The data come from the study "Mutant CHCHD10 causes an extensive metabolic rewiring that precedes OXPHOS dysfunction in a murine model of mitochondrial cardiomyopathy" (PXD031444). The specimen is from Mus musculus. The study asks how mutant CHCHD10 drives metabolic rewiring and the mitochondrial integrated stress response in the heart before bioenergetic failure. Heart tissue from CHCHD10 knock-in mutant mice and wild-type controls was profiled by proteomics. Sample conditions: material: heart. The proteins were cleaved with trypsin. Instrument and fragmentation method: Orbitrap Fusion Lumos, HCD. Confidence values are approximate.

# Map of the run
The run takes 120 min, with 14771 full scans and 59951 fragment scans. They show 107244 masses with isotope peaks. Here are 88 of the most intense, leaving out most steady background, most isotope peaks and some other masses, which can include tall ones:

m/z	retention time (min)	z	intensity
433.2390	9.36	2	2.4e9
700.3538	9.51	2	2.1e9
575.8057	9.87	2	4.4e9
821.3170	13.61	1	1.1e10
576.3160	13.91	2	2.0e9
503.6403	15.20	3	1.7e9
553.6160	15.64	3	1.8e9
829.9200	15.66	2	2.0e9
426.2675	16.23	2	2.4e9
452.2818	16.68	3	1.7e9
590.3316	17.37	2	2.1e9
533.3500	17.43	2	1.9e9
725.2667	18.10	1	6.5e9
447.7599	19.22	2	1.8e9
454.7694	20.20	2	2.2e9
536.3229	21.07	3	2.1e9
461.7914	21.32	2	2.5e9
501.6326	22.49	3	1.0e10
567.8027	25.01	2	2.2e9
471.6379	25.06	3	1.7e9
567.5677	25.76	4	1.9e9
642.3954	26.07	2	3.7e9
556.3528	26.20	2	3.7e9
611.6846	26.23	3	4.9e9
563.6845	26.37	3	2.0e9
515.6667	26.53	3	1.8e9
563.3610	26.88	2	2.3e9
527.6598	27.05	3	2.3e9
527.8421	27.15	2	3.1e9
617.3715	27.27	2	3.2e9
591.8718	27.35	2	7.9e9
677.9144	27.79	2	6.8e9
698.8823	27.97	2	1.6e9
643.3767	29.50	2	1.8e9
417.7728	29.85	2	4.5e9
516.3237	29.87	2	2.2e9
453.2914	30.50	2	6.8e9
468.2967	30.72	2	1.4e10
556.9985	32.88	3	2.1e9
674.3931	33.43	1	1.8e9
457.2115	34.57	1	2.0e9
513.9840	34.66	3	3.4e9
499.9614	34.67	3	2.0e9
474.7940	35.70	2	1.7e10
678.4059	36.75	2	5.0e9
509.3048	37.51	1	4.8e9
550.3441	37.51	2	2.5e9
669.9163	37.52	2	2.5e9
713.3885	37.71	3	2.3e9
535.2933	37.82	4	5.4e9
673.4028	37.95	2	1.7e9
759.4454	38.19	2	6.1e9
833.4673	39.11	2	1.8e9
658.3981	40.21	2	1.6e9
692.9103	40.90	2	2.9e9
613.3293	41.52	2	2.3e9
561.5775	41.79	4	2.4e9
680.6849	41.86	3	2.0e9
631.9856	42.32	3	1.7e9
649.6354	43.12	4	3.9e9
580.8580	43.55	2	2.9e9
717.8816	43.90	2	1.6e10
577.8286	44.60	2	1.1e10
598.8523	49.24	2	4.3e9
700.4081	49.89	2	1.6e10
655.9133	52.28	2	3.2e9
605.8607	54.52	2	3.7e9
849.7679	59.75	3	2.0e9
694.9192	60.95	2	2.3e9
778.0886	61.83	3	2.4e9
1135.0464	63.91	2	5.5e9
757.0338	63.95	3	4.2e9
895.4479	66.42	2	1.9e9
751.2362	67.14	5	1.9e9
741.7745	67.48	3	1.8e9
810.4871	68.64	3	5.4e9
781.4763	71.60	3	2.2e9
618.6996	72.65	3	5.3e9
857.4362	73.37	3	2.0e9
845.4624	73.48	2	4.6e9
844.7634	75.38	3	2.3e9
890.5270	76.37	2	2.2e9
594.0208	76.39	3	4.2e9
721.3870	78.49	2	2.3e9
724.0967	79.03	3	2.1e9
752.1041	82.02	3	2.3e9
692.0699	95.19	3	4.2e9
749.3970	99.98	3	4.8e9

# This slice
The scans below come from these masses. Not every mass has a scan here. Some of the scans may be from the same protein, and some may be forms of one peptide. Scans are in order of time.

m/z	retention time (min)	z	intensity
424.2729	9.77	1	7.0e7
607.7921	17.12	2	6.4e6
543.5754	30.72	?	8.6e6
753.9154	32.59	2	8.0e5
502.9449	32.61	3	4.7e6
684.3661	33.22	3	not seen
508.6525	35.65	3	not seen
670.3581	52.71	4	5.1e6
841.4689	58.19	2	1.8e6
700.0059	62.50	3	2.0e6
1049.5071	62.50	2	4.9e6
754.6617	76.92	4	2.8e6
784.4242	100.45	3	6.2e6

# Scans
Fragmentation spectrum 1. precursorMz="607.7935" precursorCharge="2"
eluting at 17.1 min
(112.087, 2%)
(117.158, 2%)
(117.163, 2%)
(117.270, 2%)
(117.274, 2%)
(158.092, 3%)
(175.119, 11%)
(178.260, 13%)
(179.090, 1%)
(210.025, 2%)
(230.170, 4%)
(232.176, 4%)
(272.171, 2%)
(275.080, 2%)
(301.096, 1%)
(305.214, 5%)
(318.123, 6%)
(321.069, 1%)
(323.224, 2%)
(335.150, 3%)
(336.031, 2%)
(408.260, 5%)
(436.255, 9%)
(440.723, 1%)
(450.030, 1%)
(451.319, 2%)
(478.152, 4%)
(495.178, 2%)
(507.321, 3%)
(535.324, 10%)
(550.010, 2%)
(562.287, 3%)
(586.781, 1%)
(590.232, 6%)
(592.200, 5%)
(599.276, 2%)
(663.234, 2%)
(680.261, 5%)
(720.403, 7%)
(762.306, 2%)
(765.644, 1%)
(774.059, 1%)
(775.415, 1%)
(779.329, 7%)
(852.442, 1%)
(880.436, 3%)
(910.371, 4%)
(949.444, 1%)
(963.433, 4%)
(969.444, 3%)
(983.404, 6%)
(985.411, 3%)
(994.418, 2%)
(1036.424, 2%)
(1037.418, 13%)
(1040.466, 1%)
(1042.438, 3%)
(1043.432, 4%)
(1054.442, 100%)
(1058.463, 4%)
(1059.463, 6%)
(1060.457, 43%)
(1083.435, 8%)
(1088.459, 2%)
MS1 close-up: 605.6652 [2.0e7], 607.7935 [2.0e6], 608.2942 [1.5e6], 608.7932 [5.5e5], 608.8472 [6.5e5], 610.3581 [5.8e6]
Suggested sequence: [+304.2071]-MVANC[+57.0215]C[+57.0215]R
Confidence: secure, 99%
Protein: Ryanodine receptor 2 (Ryr2, E9Q401)
Fragment assignments: 175.12 (y1), 535.32 (b2), 436.26 (b1), 720.40 (b4), 779.33 (y6), 318.12 (y2-NH3), 592.20 (y4-NH3), 680.26 (y5), 305.21 (cleaved tag), 408.26 (a1), 478.15 (y3-NH3), 880.44 (b5), 158.09 (y1-NH3), 335.15 (y2), 495.18 (y3), 663.23 (y5-NH3), 112.09 (imm(R-NH3)), 599.28 (precursor-NH3²⁺), 762.31 (y6-NH3), 1040.47 (b6), 852.44 (a5)

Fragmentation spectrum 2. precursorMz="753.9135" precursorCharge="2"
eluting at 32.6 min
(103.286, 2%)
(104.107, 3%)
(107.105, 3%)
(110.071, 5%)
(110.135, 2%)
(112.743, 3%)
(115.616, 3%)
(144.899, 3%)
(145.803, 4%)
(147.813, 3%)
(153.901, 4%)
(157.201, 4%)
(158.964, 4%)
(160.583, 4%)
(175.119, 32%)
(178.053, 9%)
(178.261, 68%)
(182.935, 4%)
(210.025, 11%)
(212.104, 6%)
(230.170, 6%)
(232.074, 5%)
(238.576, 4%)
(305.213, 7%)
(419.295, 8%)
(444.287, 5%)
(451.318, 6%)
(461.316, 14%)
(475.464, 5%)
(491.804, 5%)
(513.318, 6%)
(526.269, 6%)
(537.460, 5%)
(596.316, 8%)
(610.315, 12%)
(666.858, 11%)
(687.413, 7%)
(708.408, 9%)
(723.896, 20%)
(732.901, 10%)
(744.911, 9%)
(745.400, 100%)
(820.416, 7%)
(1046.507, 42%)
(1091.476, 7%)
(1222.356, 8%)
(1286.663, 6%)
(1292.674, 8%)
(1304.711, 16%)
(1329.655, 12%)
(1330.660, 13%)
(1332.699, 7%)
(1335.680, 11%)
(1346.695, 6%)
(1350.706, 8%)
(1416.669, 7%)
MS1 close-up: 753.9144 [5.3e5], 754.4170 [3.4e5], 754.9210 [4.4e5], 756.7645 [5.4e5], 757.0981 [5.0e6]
Suggested sequence: [+304.2071]-RPEC[+57.0215]FGPALR
Confidence: probable, 95%
Protein: Ryanodine receptor 2 (Ryr2, E9Q401) (or a close relative)
Fragment assignments: 745.40 (precursor-NH3²⁺), 1046.51 (y9), 175.12 (y1), 1304.71 (a9), 461.32 (b1), 610.32 (b8²⁺), 666.86 (b9²⁺), 744.91 (precursor-H2O²⁺), 820.42 (y7), 305.21 (cleaved tag), 687.41 (b3), 1332.70 (b9), 526.27 (b6²⁺), 513.32 (y5)

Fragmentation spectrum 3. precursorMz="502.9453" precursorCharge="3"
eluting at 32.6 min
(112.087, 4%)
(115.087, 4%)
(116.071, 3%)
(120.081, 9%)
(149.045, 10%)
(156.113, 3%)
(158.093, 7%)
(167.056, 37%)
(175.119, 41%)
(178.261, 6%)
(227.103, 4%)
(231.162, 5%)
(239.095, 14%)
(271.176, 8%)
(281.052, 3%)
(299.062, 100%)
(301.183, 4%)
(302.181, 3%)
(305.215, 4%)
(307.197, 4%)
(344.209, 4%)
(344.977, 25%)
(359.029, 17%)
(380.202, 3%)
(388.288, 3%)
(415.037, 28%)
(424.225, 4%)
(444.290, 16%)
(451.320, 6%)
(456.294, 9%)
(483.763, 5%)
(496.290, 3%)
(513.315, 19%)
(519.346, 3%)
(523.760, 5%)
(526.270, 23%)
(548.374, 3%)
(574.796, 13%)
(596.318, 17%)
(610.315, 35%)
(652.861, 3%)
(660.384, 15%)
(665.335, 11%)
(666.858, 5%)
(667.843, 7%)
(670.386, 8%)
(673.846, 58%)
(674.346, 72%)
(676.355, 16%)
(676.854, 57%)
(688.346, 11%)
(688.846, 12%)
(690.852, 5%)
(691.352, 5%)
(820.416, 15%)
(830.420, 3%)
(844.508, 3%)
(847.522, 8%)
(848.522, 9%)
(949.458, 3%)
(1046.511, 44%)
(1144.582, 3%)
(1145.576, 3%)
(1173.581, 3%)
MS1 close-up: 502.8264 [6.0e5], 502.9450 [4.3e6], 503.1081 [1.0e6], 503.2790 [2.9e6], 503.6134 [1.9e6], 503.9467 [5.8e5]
Same neutral mass as scan 2, at another charge and at about the same time. Shared peaks include that scan's b6²⁺, b8²⁺, b9²⁺, y1, y5, y7 and y9.
Suggested sequence: [+304.2071]-RPEC[+57.0215]FGPALR
Confidence: secure, 99%
Protein: Ryanodine receptor 2 (Ryr2, E9Q401) (or a close relative)
Fragment assignments: 1046.51 (y9), 175.12 (y1), 610.32 (b8²⁺), 526.27 (b6²⁺), 513.32 (y5), 660.38 (y6), 820.42 (y7), 574.80 (b7²⁺), 456.29 (y4), 120.08 (imm(F)), 271.18 (y2-NH3), 670.39 (b3-NH3), 158.09 (y1-NH3), 231.16 (b1²⁺), 523.76 (y9²⁺), 666.86 (b9²⁺), 112.09 (imm(R-NH3)), 344.21 (b3²⁺), 424.23 (b4²⁺), 305.22 (cleaved tag), 949.46 (y8), 496.29 (y5-NH3), 830.42 (b4-NH3)

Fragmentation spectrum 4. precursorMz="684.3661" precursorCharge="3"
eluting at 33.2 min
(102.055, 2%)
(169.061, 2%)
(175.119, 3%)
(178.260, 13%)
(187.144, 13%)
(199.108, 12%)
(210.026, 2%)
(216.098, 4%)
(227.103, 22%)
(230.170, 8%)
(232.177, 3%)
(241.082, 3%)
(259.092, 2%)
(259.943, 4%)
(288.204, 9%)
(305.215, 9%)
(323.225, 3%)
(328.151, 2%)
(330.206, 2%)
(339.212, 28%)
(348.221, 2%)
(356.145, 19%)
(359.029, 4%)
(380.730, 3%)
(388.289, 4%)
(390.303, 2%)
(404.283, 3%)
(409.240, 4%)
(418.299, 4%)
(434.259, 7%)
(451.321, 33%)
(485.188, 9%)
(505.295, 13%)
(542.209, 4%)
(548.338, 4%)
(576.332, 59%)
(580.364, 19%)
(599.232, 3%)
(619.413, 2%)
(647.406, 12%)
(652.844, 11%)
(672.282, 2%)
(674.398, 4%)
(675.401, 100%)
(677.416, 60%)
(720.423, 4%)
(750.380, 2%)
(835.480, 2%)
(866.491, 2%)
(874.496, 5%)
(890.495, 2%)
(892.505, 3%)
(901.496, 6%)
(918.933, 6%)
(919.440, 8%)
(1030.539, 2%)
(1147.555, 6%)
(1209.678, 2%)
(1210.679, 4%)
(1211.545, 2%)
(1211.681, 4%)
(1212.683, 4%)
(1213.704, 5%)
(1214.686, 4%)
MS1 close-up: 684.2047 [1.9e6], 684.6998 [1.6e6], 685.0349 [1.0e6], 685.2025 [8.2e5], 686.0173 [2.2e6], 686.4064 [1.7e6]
Suggested sequence: [+304.2071]-EAAVPEEEGGTPEK[+304.2071]
Confidence: secure, 99%
Protein: Ryanodine receptor 2 (Ryr2, E9Q401)
Fragment assignments: 675.40 (b4), 677.42 (y3), 576.33 (b3), 451.32 (y1), 339.21 (y3²⁺), 227.10 (PE internal), 356.15 (PEE internal), 580.36 (y2), 505.30 (b2), 199.11 (TP internal), 647.41 (a4), 485.19 (PEEE internal), 305.22 (cleaved tag), 434.26 (b1), 901.50 (b6), 874.50 (y6-H2O), 409.24 (y5-H2O²⁺), 216.10 (GGT internal), 542.21 (PEEEG internal), 548.34 (a3), 380.73 (y4-H2O²⁺), 892.51 (y6), 241.08 (EE-H2O internal), 599.23 (PEEEGG internal), 835.48 (y5), 1030.54 (b7), 259.09 (EE internal), 330.21 (y3-H2O²⁺), 102.06 (imm(E)), 328.15 (TPE internal)

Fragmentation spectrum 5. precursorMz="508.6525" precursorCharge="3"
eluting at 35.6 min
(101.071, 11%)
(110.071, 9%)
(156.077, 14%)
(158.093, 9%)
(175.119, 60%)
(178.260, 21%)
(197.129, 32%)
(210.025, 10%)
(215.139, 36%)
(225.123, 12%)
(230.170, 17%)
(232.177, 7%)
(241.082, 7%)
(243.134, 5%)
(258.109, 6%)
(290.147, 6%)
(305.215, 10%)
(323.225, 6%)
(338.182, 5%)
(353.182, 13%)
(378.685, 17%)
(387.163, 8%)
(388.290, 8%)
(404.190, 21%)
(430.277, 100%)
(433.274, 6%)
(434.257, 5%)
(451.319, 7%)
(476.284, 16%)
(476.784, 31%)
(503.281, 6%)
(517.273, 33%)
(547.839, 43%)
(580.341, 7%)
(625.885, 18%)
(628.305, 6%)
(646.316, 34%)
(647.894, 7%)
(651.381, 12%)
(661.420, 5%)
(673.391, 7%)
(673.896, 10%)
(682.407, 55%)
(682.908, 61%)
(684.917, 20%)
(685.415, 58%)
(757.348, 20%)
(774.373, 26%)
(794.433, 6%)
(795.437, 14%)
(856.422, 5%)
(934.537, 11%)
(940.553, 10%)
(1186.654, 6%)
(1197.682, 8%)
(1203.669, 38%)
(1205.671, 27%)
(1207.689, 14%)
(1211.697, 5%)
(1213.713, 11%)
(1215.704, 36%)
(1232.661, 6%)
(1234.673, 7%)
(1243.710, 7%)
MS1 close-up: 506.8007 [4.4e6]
Suggested sequence: [+304.2071]-EK[+304.2071]LDVGVR
Confidence: secure, 98%
Protein: Ryanodine receptor 2 (Ryr2, E9Q401)
Fragment assignments: 430.28 (y4), 175.12 (y1), 547.84 (b4²⁺), 625.89 (b6²⁺), 305.22 (cleaved tag), 158.09 (y1-NH3), 661.42 (K[+304.2071]LD internal), 434.26 (b1)

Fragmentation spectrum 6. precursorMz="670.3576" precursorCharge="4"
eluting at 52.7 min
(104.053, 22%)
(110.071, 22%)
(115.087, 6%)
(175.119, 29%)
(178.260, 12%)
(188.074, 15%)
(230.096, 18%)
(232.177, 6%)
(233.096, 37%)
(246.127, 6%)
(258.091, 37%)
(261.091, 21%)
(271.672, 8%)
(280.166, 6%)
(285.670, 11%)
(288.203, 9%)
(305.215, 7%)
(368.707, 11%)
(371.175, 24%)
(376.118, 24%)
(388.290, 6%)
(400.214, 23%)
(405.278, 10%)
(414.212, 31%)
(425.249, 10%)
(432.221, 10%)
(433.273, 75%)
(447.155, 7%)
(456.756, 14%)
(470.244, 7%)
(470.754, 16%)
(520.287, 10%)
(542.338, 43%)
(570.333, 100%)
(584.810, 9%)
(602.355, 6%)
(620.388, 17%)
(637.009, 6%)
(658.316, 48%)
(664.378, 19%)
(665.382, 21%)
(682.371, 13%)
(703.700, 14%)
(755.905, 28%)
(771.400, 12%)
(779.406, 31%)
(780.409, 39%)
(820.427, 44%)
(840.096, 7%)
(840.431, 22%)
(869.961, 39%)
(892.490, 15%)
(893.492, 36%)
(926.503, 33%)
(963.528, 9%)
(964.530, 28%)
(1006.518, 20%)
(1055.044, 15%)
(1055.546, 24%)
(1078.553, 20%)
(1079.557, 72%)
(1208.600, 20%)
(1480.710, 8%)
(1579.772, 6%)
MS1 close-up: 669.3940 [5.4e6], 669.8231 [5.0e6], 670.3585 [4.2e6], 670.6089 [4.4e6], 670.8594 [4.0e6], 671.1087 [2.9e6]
Suggested sequence: [+304.2071]-QHPC[+57.0215]LVEFC[+57.0215]K[+304.2071]LPEQER
Confidence: secure, 99%
Protein: Ryanodine receptor 2 (Ryr2, E9Q401)
Fragment assignments: 570.33 (b2), 433.27 (b1), 658.32 (y5), 820.43 (y10²⁺), 542.34 (a2), 869.96 (y11²⁺), 258.09 (PC[+57.0215] internal), 926.50 (y12²⁺), 414.21 (b4²⁺), 175.12 (y1), 755.91 (y9²⁺), 1055.55 (y14²⁺ iso1), 371.18 (PC[+57.0215]L internal), 110.07 (imm(H)), 1006.52 (y13²⁺), 230.10 (PC[+57.0215]-CO internal), 470.75 (b5²⁺), 1055.04 (y14²⁺), 703.70 (y14³⁺), 682.37 (y8²⁺), 771.40 (y6), 285.67 (b2²⁺), 405.28 (a1), 432.22 (y3), 520.29 (b6²⁺), 584.81 (b7²⁺), 305.22 (cleaved tag), 470.24 (PC[+57.0215]LV internal), 602.36 (y7²⁺)

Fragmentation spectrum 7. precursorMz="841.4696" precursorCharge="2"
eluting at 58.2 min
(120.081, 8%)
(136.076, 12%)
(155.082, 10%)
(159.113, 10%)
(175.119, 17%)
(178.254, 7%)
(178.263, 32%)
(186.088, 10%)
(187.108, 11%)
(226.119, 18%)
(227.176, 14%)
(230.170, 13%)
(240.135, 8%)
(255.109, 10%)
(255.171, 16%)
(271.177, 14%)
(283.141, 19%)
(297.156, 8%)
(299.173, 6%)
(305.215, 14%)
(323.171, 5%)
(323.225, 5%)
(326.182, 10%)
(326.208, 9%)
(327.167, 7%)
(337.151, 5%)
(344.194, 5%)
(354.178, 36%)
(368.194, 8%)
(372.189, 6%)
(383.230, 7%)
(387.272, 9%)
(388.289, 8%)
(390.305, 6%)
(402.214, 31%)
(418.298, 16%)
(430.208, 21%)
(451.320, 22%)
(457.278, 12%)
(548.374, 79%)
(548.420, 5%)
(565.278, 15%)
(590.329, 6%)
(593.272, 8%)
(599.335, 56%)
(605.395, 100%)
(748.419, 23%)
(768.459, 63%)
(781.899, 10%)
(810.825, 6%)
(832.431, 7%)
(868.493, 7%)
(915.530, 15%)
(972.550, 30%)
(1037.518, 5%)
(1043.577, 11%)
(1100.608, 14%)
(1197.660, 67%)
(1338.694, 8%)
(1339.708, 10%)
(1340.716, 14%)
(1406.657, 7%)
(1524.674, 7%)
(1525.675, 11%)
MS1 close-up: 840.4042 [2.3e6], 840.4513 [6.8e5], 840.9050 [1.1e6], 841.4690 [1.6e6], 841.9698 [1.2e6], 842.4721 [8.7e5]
Suggested sequence: SVAGGLPGAGFYGPK[+304.2071]
Confidence: secure, 99%
Protein: Ryanodine receptor 2 (Ryr2, E9Q401)
Fragment assignments: 605.40 (y3), 548.37 (y2), 1197.66 (y9), 768.46 (y4), 599.34 (y9²⁺), 354.18 (b5-H2O), 972.55 (y6), 748.42 (y13²⁺), 451.32 (y1), 430.21 (PGAGF internal), 283.14 (PGAG internal), 226.12 (PGA internal), 915.53 (y5), 1100.61 (y8), 305.22 (cleaved tag), 136.08 (imm(Y)), 187.11 (b2), 1043.58 (y7), 186.09 (AGG internal), 155.08 (PG internal), 159.11 (a2), 240.14 (b3-H2O), 593.27 (PGAGFY internal), 120.08 (imm(F)), 297.16 (b4-H2O), 299.17 (AGGL internal), 372.19 (b5), 344.19 (a5)

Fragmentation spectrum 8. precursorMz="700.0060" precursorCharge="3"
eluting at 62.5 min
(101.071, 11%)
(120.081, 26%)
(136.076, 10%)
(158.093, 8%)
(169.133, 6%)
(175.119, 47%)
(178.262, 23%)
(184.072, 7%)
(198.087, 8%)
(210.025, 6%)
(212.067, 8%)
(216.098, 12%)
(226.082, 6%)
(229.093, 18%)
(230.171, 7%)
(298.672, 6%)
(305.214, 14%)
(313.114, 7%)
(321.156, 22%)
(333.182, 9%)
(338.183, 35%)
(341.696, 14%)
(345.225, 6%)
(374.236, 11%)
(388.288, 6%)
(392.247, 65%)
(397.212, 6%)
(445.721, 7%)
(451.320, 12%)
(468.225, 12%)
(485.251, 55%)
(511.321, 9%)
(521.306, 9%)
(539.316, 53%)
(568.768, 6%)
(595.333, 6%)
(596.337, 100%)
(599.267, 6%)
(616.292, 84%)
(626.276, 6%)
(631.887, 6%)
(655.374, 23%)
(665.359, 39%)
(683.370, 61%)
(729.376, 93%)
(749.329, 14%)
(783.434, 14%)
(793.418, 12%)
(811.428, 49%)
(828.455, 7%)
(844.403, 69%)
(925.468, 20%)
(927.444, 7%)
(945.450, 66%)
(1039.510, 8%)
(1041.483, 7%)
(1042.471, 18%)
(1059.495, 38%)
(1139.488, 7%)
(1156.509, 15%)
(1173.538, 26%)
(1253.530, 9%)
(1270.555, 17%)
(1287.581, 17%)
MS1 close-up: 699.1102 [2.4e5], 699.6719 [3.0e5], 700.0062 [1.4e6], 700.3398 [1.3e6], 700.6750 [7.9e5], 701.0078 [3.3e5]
Suggested sequence: [+304.2071]-SFGSQNNNTDIMFYR
Confidence: secure, 99%
Protein: Ryanodine receptor 2 (Ryr2, E9Q401)
Fragment assignments: 596.34 (b3), 729.38 (y5), 616.29 (y4), 844.40 (y6), 945.45 (y7), 392.25 (b1), 683.37 (b4), 485.25 (y3), 539.32 (b2), 811.43 (b5), 175.12 (y1), 665.36 (b4-H2O), 1059.50 (y8), 338.18 (y2), 1173.54 (y9), 120.08 (imm(F)), 655.37 (a4), 321.16 (y2-NH3), 925.47 (b6), 1042.47 (y8-NH3), 229.09 (NN internal), 1287.58 (y10), 1270.56 (y10-NH3), 1156.51 (y9-NH3), 305.21 (cleaved tag), 783.43 (a5), 468.23 (y3-NH3), 216.10 (SQ internal), 793.42 (b5-H2O), 101.07 (imm(Q)), 136.08 (imm(Y)), 511.32 (a2), 521.31 (b2-H2O), 198.09 (SQ-H2O internal), 1039.51 (b7), 158.09 (y1-NH3), 1041.48 (y8-H2O), 927.44 (y7-H2O), 599.27 (y4-NH3)

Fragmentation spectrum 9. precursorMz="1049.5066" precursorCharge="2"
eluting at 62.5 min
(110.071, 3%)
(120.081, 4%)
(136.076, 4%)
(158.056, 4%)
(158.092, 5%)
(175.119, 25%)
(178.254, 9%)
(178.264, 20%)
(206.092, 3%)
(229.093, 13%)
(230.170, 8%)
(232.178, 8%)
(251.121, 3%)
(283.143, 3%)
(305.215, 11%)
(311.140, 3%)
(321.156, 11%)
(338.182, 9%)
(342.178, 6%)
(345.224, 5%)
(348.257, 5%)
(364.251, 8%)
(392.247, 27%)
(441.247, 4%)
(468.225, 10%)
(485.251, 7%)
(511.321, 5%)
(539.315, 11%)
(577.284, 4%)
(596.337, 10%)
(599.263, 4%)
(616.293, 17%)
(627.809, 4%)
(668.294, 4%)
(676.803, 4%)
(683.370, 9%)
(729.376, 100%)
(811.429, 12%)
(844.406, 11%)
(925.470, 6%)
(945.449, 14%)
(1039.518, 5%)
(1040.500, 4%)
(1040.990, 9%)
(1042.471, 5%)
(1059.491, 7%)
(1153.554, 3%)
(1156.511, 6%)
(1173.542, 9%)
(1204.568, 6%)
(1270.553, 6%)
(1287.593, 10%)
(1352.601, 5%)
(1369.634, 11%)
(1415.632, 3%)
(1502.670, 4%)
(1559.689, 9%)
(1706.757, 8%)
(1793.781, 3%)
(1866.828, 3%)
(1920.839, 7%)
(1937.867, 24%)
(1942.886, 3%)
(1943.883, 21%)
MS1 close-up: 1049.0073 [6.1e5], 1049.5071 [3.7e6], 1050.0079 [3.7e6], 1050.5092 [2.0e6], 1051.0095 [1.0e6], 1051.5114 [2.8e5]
The same neutral mass as scan 8, at another charge and at about the same time. The peaks in common include scan 8's y3, y4, y5, y6, y7, y8, y9 and y10.
Suggested sequence: [+304.2071]-SFGSQNNNTDIMFYR
Confidence: secure, 99%
Protein: Ryanodine receptor 2 (Ryr2, E9Q401)
Fragment assignments: 729.38 (y5), 392.25 (b1), 175.12 (y1), 616.29 (y4), 945.45 (y7), 229.09 (NN internal), 811.43 (b5), 539.32 (b2), 1369.63 (b10), 321.16 (y2-NH3), 305.22 (cleaved tag), 844.41 (y6), 596.34 (b3), 468.23 (y3-NH3), 1287.59 (y10), 1040.99 (precursor-NH3²⁺), 683.37 (b4), 338.18 (y2), 1559.69 (y13), 1173.54 (y9), 1706.76 (y14), 364.25 (a1), 1059.49 (y8), 485.25 (y3), 1270.55 (y10-NH3), 925.47 (b6), 1156.51 (y9-NH3), 1039.52 (b7), 1352.60 (b10-NH3), 1042.47 (y8-NH3), 158.09 (y1-NH3), 511.32 (a2), 1502.67 (y12), 120.08 (imm(F)), 1040.50 (precursor-H2O²⁺), 136.08 (imm(Y)), 599.26 (y4-NH3), 283.14 (FY-CO internal), 1153.55 (b8), 311.14 (FY internal), 1415.63 (y11)

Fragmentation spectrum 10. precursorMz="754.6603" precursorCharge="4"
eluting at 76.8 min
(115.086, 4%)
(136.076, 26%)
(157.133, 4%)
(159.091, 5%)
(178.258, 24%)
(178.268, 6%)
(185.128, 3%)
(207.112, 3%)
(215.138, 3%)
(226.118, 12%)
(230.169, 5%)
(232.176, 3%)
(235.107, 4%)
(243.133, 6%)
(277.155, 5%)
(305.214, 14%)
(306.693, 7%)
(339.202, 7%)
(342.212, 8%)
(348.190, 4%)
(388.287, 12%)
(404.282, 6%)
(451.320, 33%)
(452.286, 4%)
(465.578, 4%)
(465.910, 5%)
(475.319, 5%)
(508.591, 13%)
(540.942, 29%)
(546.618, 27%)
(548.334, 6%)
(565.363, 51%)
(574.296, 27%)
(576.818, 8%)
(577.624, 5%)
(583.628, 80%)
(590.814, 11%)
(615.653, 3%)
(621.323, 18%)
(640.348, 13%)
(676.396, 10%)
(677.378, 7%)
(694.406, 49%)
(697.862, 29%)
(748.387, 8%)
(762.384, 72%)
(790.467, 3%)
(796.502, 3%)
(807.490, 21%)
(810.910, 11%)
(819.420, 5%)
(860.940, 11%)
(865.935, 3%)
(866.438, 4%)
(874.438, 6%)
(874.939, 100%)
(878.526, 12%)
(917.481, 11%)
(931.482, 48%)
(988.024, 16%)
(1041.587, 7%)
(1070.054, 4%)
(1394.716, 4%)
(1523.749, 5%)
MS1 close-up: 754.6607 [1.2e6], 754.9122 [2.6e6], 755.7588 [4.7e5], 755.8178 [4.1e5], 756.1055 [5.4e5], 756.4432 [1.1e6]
Suggested sequence: [+304.2071]-VAHALC[+57.0215]SHVDEPQLLYAIENK[+304.2071]
Confidence: secure, 99%
Protein: Ryanodine receptor 2 (Ryr2, E9Q401)
Fragment assignments: 874.94 (b13²⁺), 583.63 (b13³⁺), 762.38 (b11²⁺), 565.36 (y2), 694.41 (y3), 931.48 (b14²⁺), 451.32 (y1), 697.86 (b10²⁺), 540.94 (b12³⁺), 136.08 (imm(Y)), 807.49 (y4), 621.32 (b14³⁺), 988.02 (b15²⁺), 305.21 (cleaved tag), 508.59 (b11³⁺), 640.35 (b9²⁺), 226.12 (PQ internal), 878.53 (y5), 810.91 (b12²⁺), 590.81 (b8²⁺), 676.40 (y3-H2O), 342.21 (b4²⁺), 677.38 (y3-NH3), 306.69 (b3²⁺), 339.20 (PQL internal), 1041.59 (y6), 548.33 (y2-NH3), 243.13 (IE internal), 404.28 (b1), 1523.75 (b11), 277.16 (LY internal), 465.91 (b10³⁺ iso1), 475.32 (b2), 235.11 (YA internal), 157.13 (AL-CO internal), 1394.72 (b10), 866.44 (b13-H2O²⁺ iso1), 465.58 (b10³⁺), 348.19 (LYA internal), 452.29 (PQLL internal), 207.11 (YA-CO internal), 185.13 (AL internal), 790.47 (y4-NH3), 865.94 (b13-H2O²⁺), 796.50 (b5), 215.14 (IE-CO internal)

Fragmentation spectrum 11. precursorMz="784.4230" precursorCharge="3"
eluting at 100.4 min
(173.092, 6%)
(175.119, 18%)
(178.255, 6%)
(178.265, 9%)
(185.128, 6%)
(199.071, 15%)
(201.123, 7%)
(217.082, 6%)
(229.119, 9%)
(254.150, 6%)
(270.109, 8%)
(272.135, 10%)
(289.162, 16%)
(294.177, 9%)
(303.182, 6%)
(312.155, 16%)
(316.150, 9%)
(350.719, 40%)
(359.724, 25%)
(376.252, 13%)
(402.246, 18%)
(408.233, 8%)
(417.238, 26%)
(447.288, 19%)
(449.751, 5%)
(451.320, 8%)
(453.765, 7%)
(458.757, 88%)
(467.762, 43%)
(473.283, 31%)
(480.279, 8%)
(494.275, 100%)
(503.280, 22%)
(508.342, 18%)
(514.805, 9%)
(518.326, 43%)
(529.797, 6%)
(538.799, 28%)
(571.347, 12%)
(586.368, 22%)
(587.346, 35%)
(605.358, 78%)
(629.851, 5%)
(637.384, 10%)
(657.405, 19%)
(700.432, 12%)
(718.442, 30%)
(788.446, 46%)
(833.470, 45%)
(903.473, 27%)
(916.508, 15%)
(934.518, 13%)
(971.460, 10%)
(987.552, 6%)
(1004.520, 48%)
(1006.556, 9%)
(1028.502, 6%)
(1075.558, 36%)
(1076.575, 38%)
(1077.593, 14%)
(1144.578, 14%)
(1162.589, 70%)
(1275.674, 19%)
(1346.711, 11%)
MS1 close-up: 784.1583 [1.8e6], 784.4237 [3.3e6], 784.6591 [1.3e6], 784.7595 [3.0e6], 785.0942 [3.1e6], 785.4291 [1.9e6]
Suggested sequence: [+304.2071]-AAASLDTAALSATDMALALNR
Confidence: secure, 99%
Protein: Ryanodine receptor 2 (Ryr2, E9Q401)
Fragment assignments: 605.36 (b4), 1162.59 (y11), 1004.52 (y9), 788.45 (y7), 833.47 (b6), 518.33 (b3), 1075.56 (y10), 587.35 (b4-H2O), 473.28 (y4), 718.44 (b5), 903.47 (y8), 586.37 (y5), 657.41 (y6), 447.29 (b2), 1275.67 (y12), 402.25 (y3), 175.12 (y1), 289.16 (y2), 916.51 (b7-H2O), 199.07 (DT-H2O internal), 1144.58 (y11-H2O), 376.25 (b1), 934.52 (b7), 700.43 (b5-H2O), 1346.71 (y13), 272.14 (y2-NH3), 229.12 (LD internal), 316.15 (SLD internal), 201.12 (SL internal), 217.08 (DT internal), 987.55 (b8-H2O), 173.09 (TA internal), 185.13 (AL internal)

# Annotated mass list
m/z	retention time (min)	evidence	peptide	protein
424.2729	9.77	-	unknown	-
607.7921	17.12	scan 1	[+304.2071]-MVANC[+57.0215]C[+57.0215]R	Ryr2
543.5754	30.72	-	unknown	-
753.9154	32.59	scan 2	[+304.2071]-RPEC[+57.0215]FGPALR	Ryr2 (or a close relative)
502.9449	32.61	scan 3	[+304.2071]-RPEC[+57.0215]FGPALR	Ryr2 (or a close relative)
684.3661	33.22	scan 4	[+304.2071]-EAAVPEEEGGTPEK[+304.2071]	Ryr2
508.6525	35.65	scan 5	[+304.2071]-EK[+304.2071]LDVGVR	Ryr2
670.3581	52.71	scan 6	[+304.2071]-QHPC[+57.0215]LVEFC[+57.0215]K[+304.2071]LPEQER	Ryr2
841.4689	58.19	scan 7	SVAGGLPGAGFYGPK[+304.2071]	Ryr2
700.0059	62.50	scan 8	[+304.2071]-SFGSQNNNTDIMFYR	Ryr2
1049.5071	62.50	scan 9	[+304.2071]-SFGSQNNNTDIMFYR	Ryr2
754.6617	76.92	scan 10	[+304.2071]-VAHALC[+57.0215]SHVDEPQLLYAIENK[+304.2071]	Ryr2
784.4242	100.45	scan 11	[+304.2071]-AAASLDTAALSATDMALALNR	Ryr2

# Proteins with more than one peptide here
- Scans 1, 2, 3, 4, 5, 6, 7, 8, 9, 10 and 11: 9 peptides of Ryanodine receptor 2 (Ryr2, E9Q401). These scans cover residues 336-343, 914-929, 1289-1303, 1317-1331, 1673-1693, 1854-1867, 2191-2197, 2326-2335 and 2497-2517 of its 4966 residues. 1 of the peptides could also come from a close relative.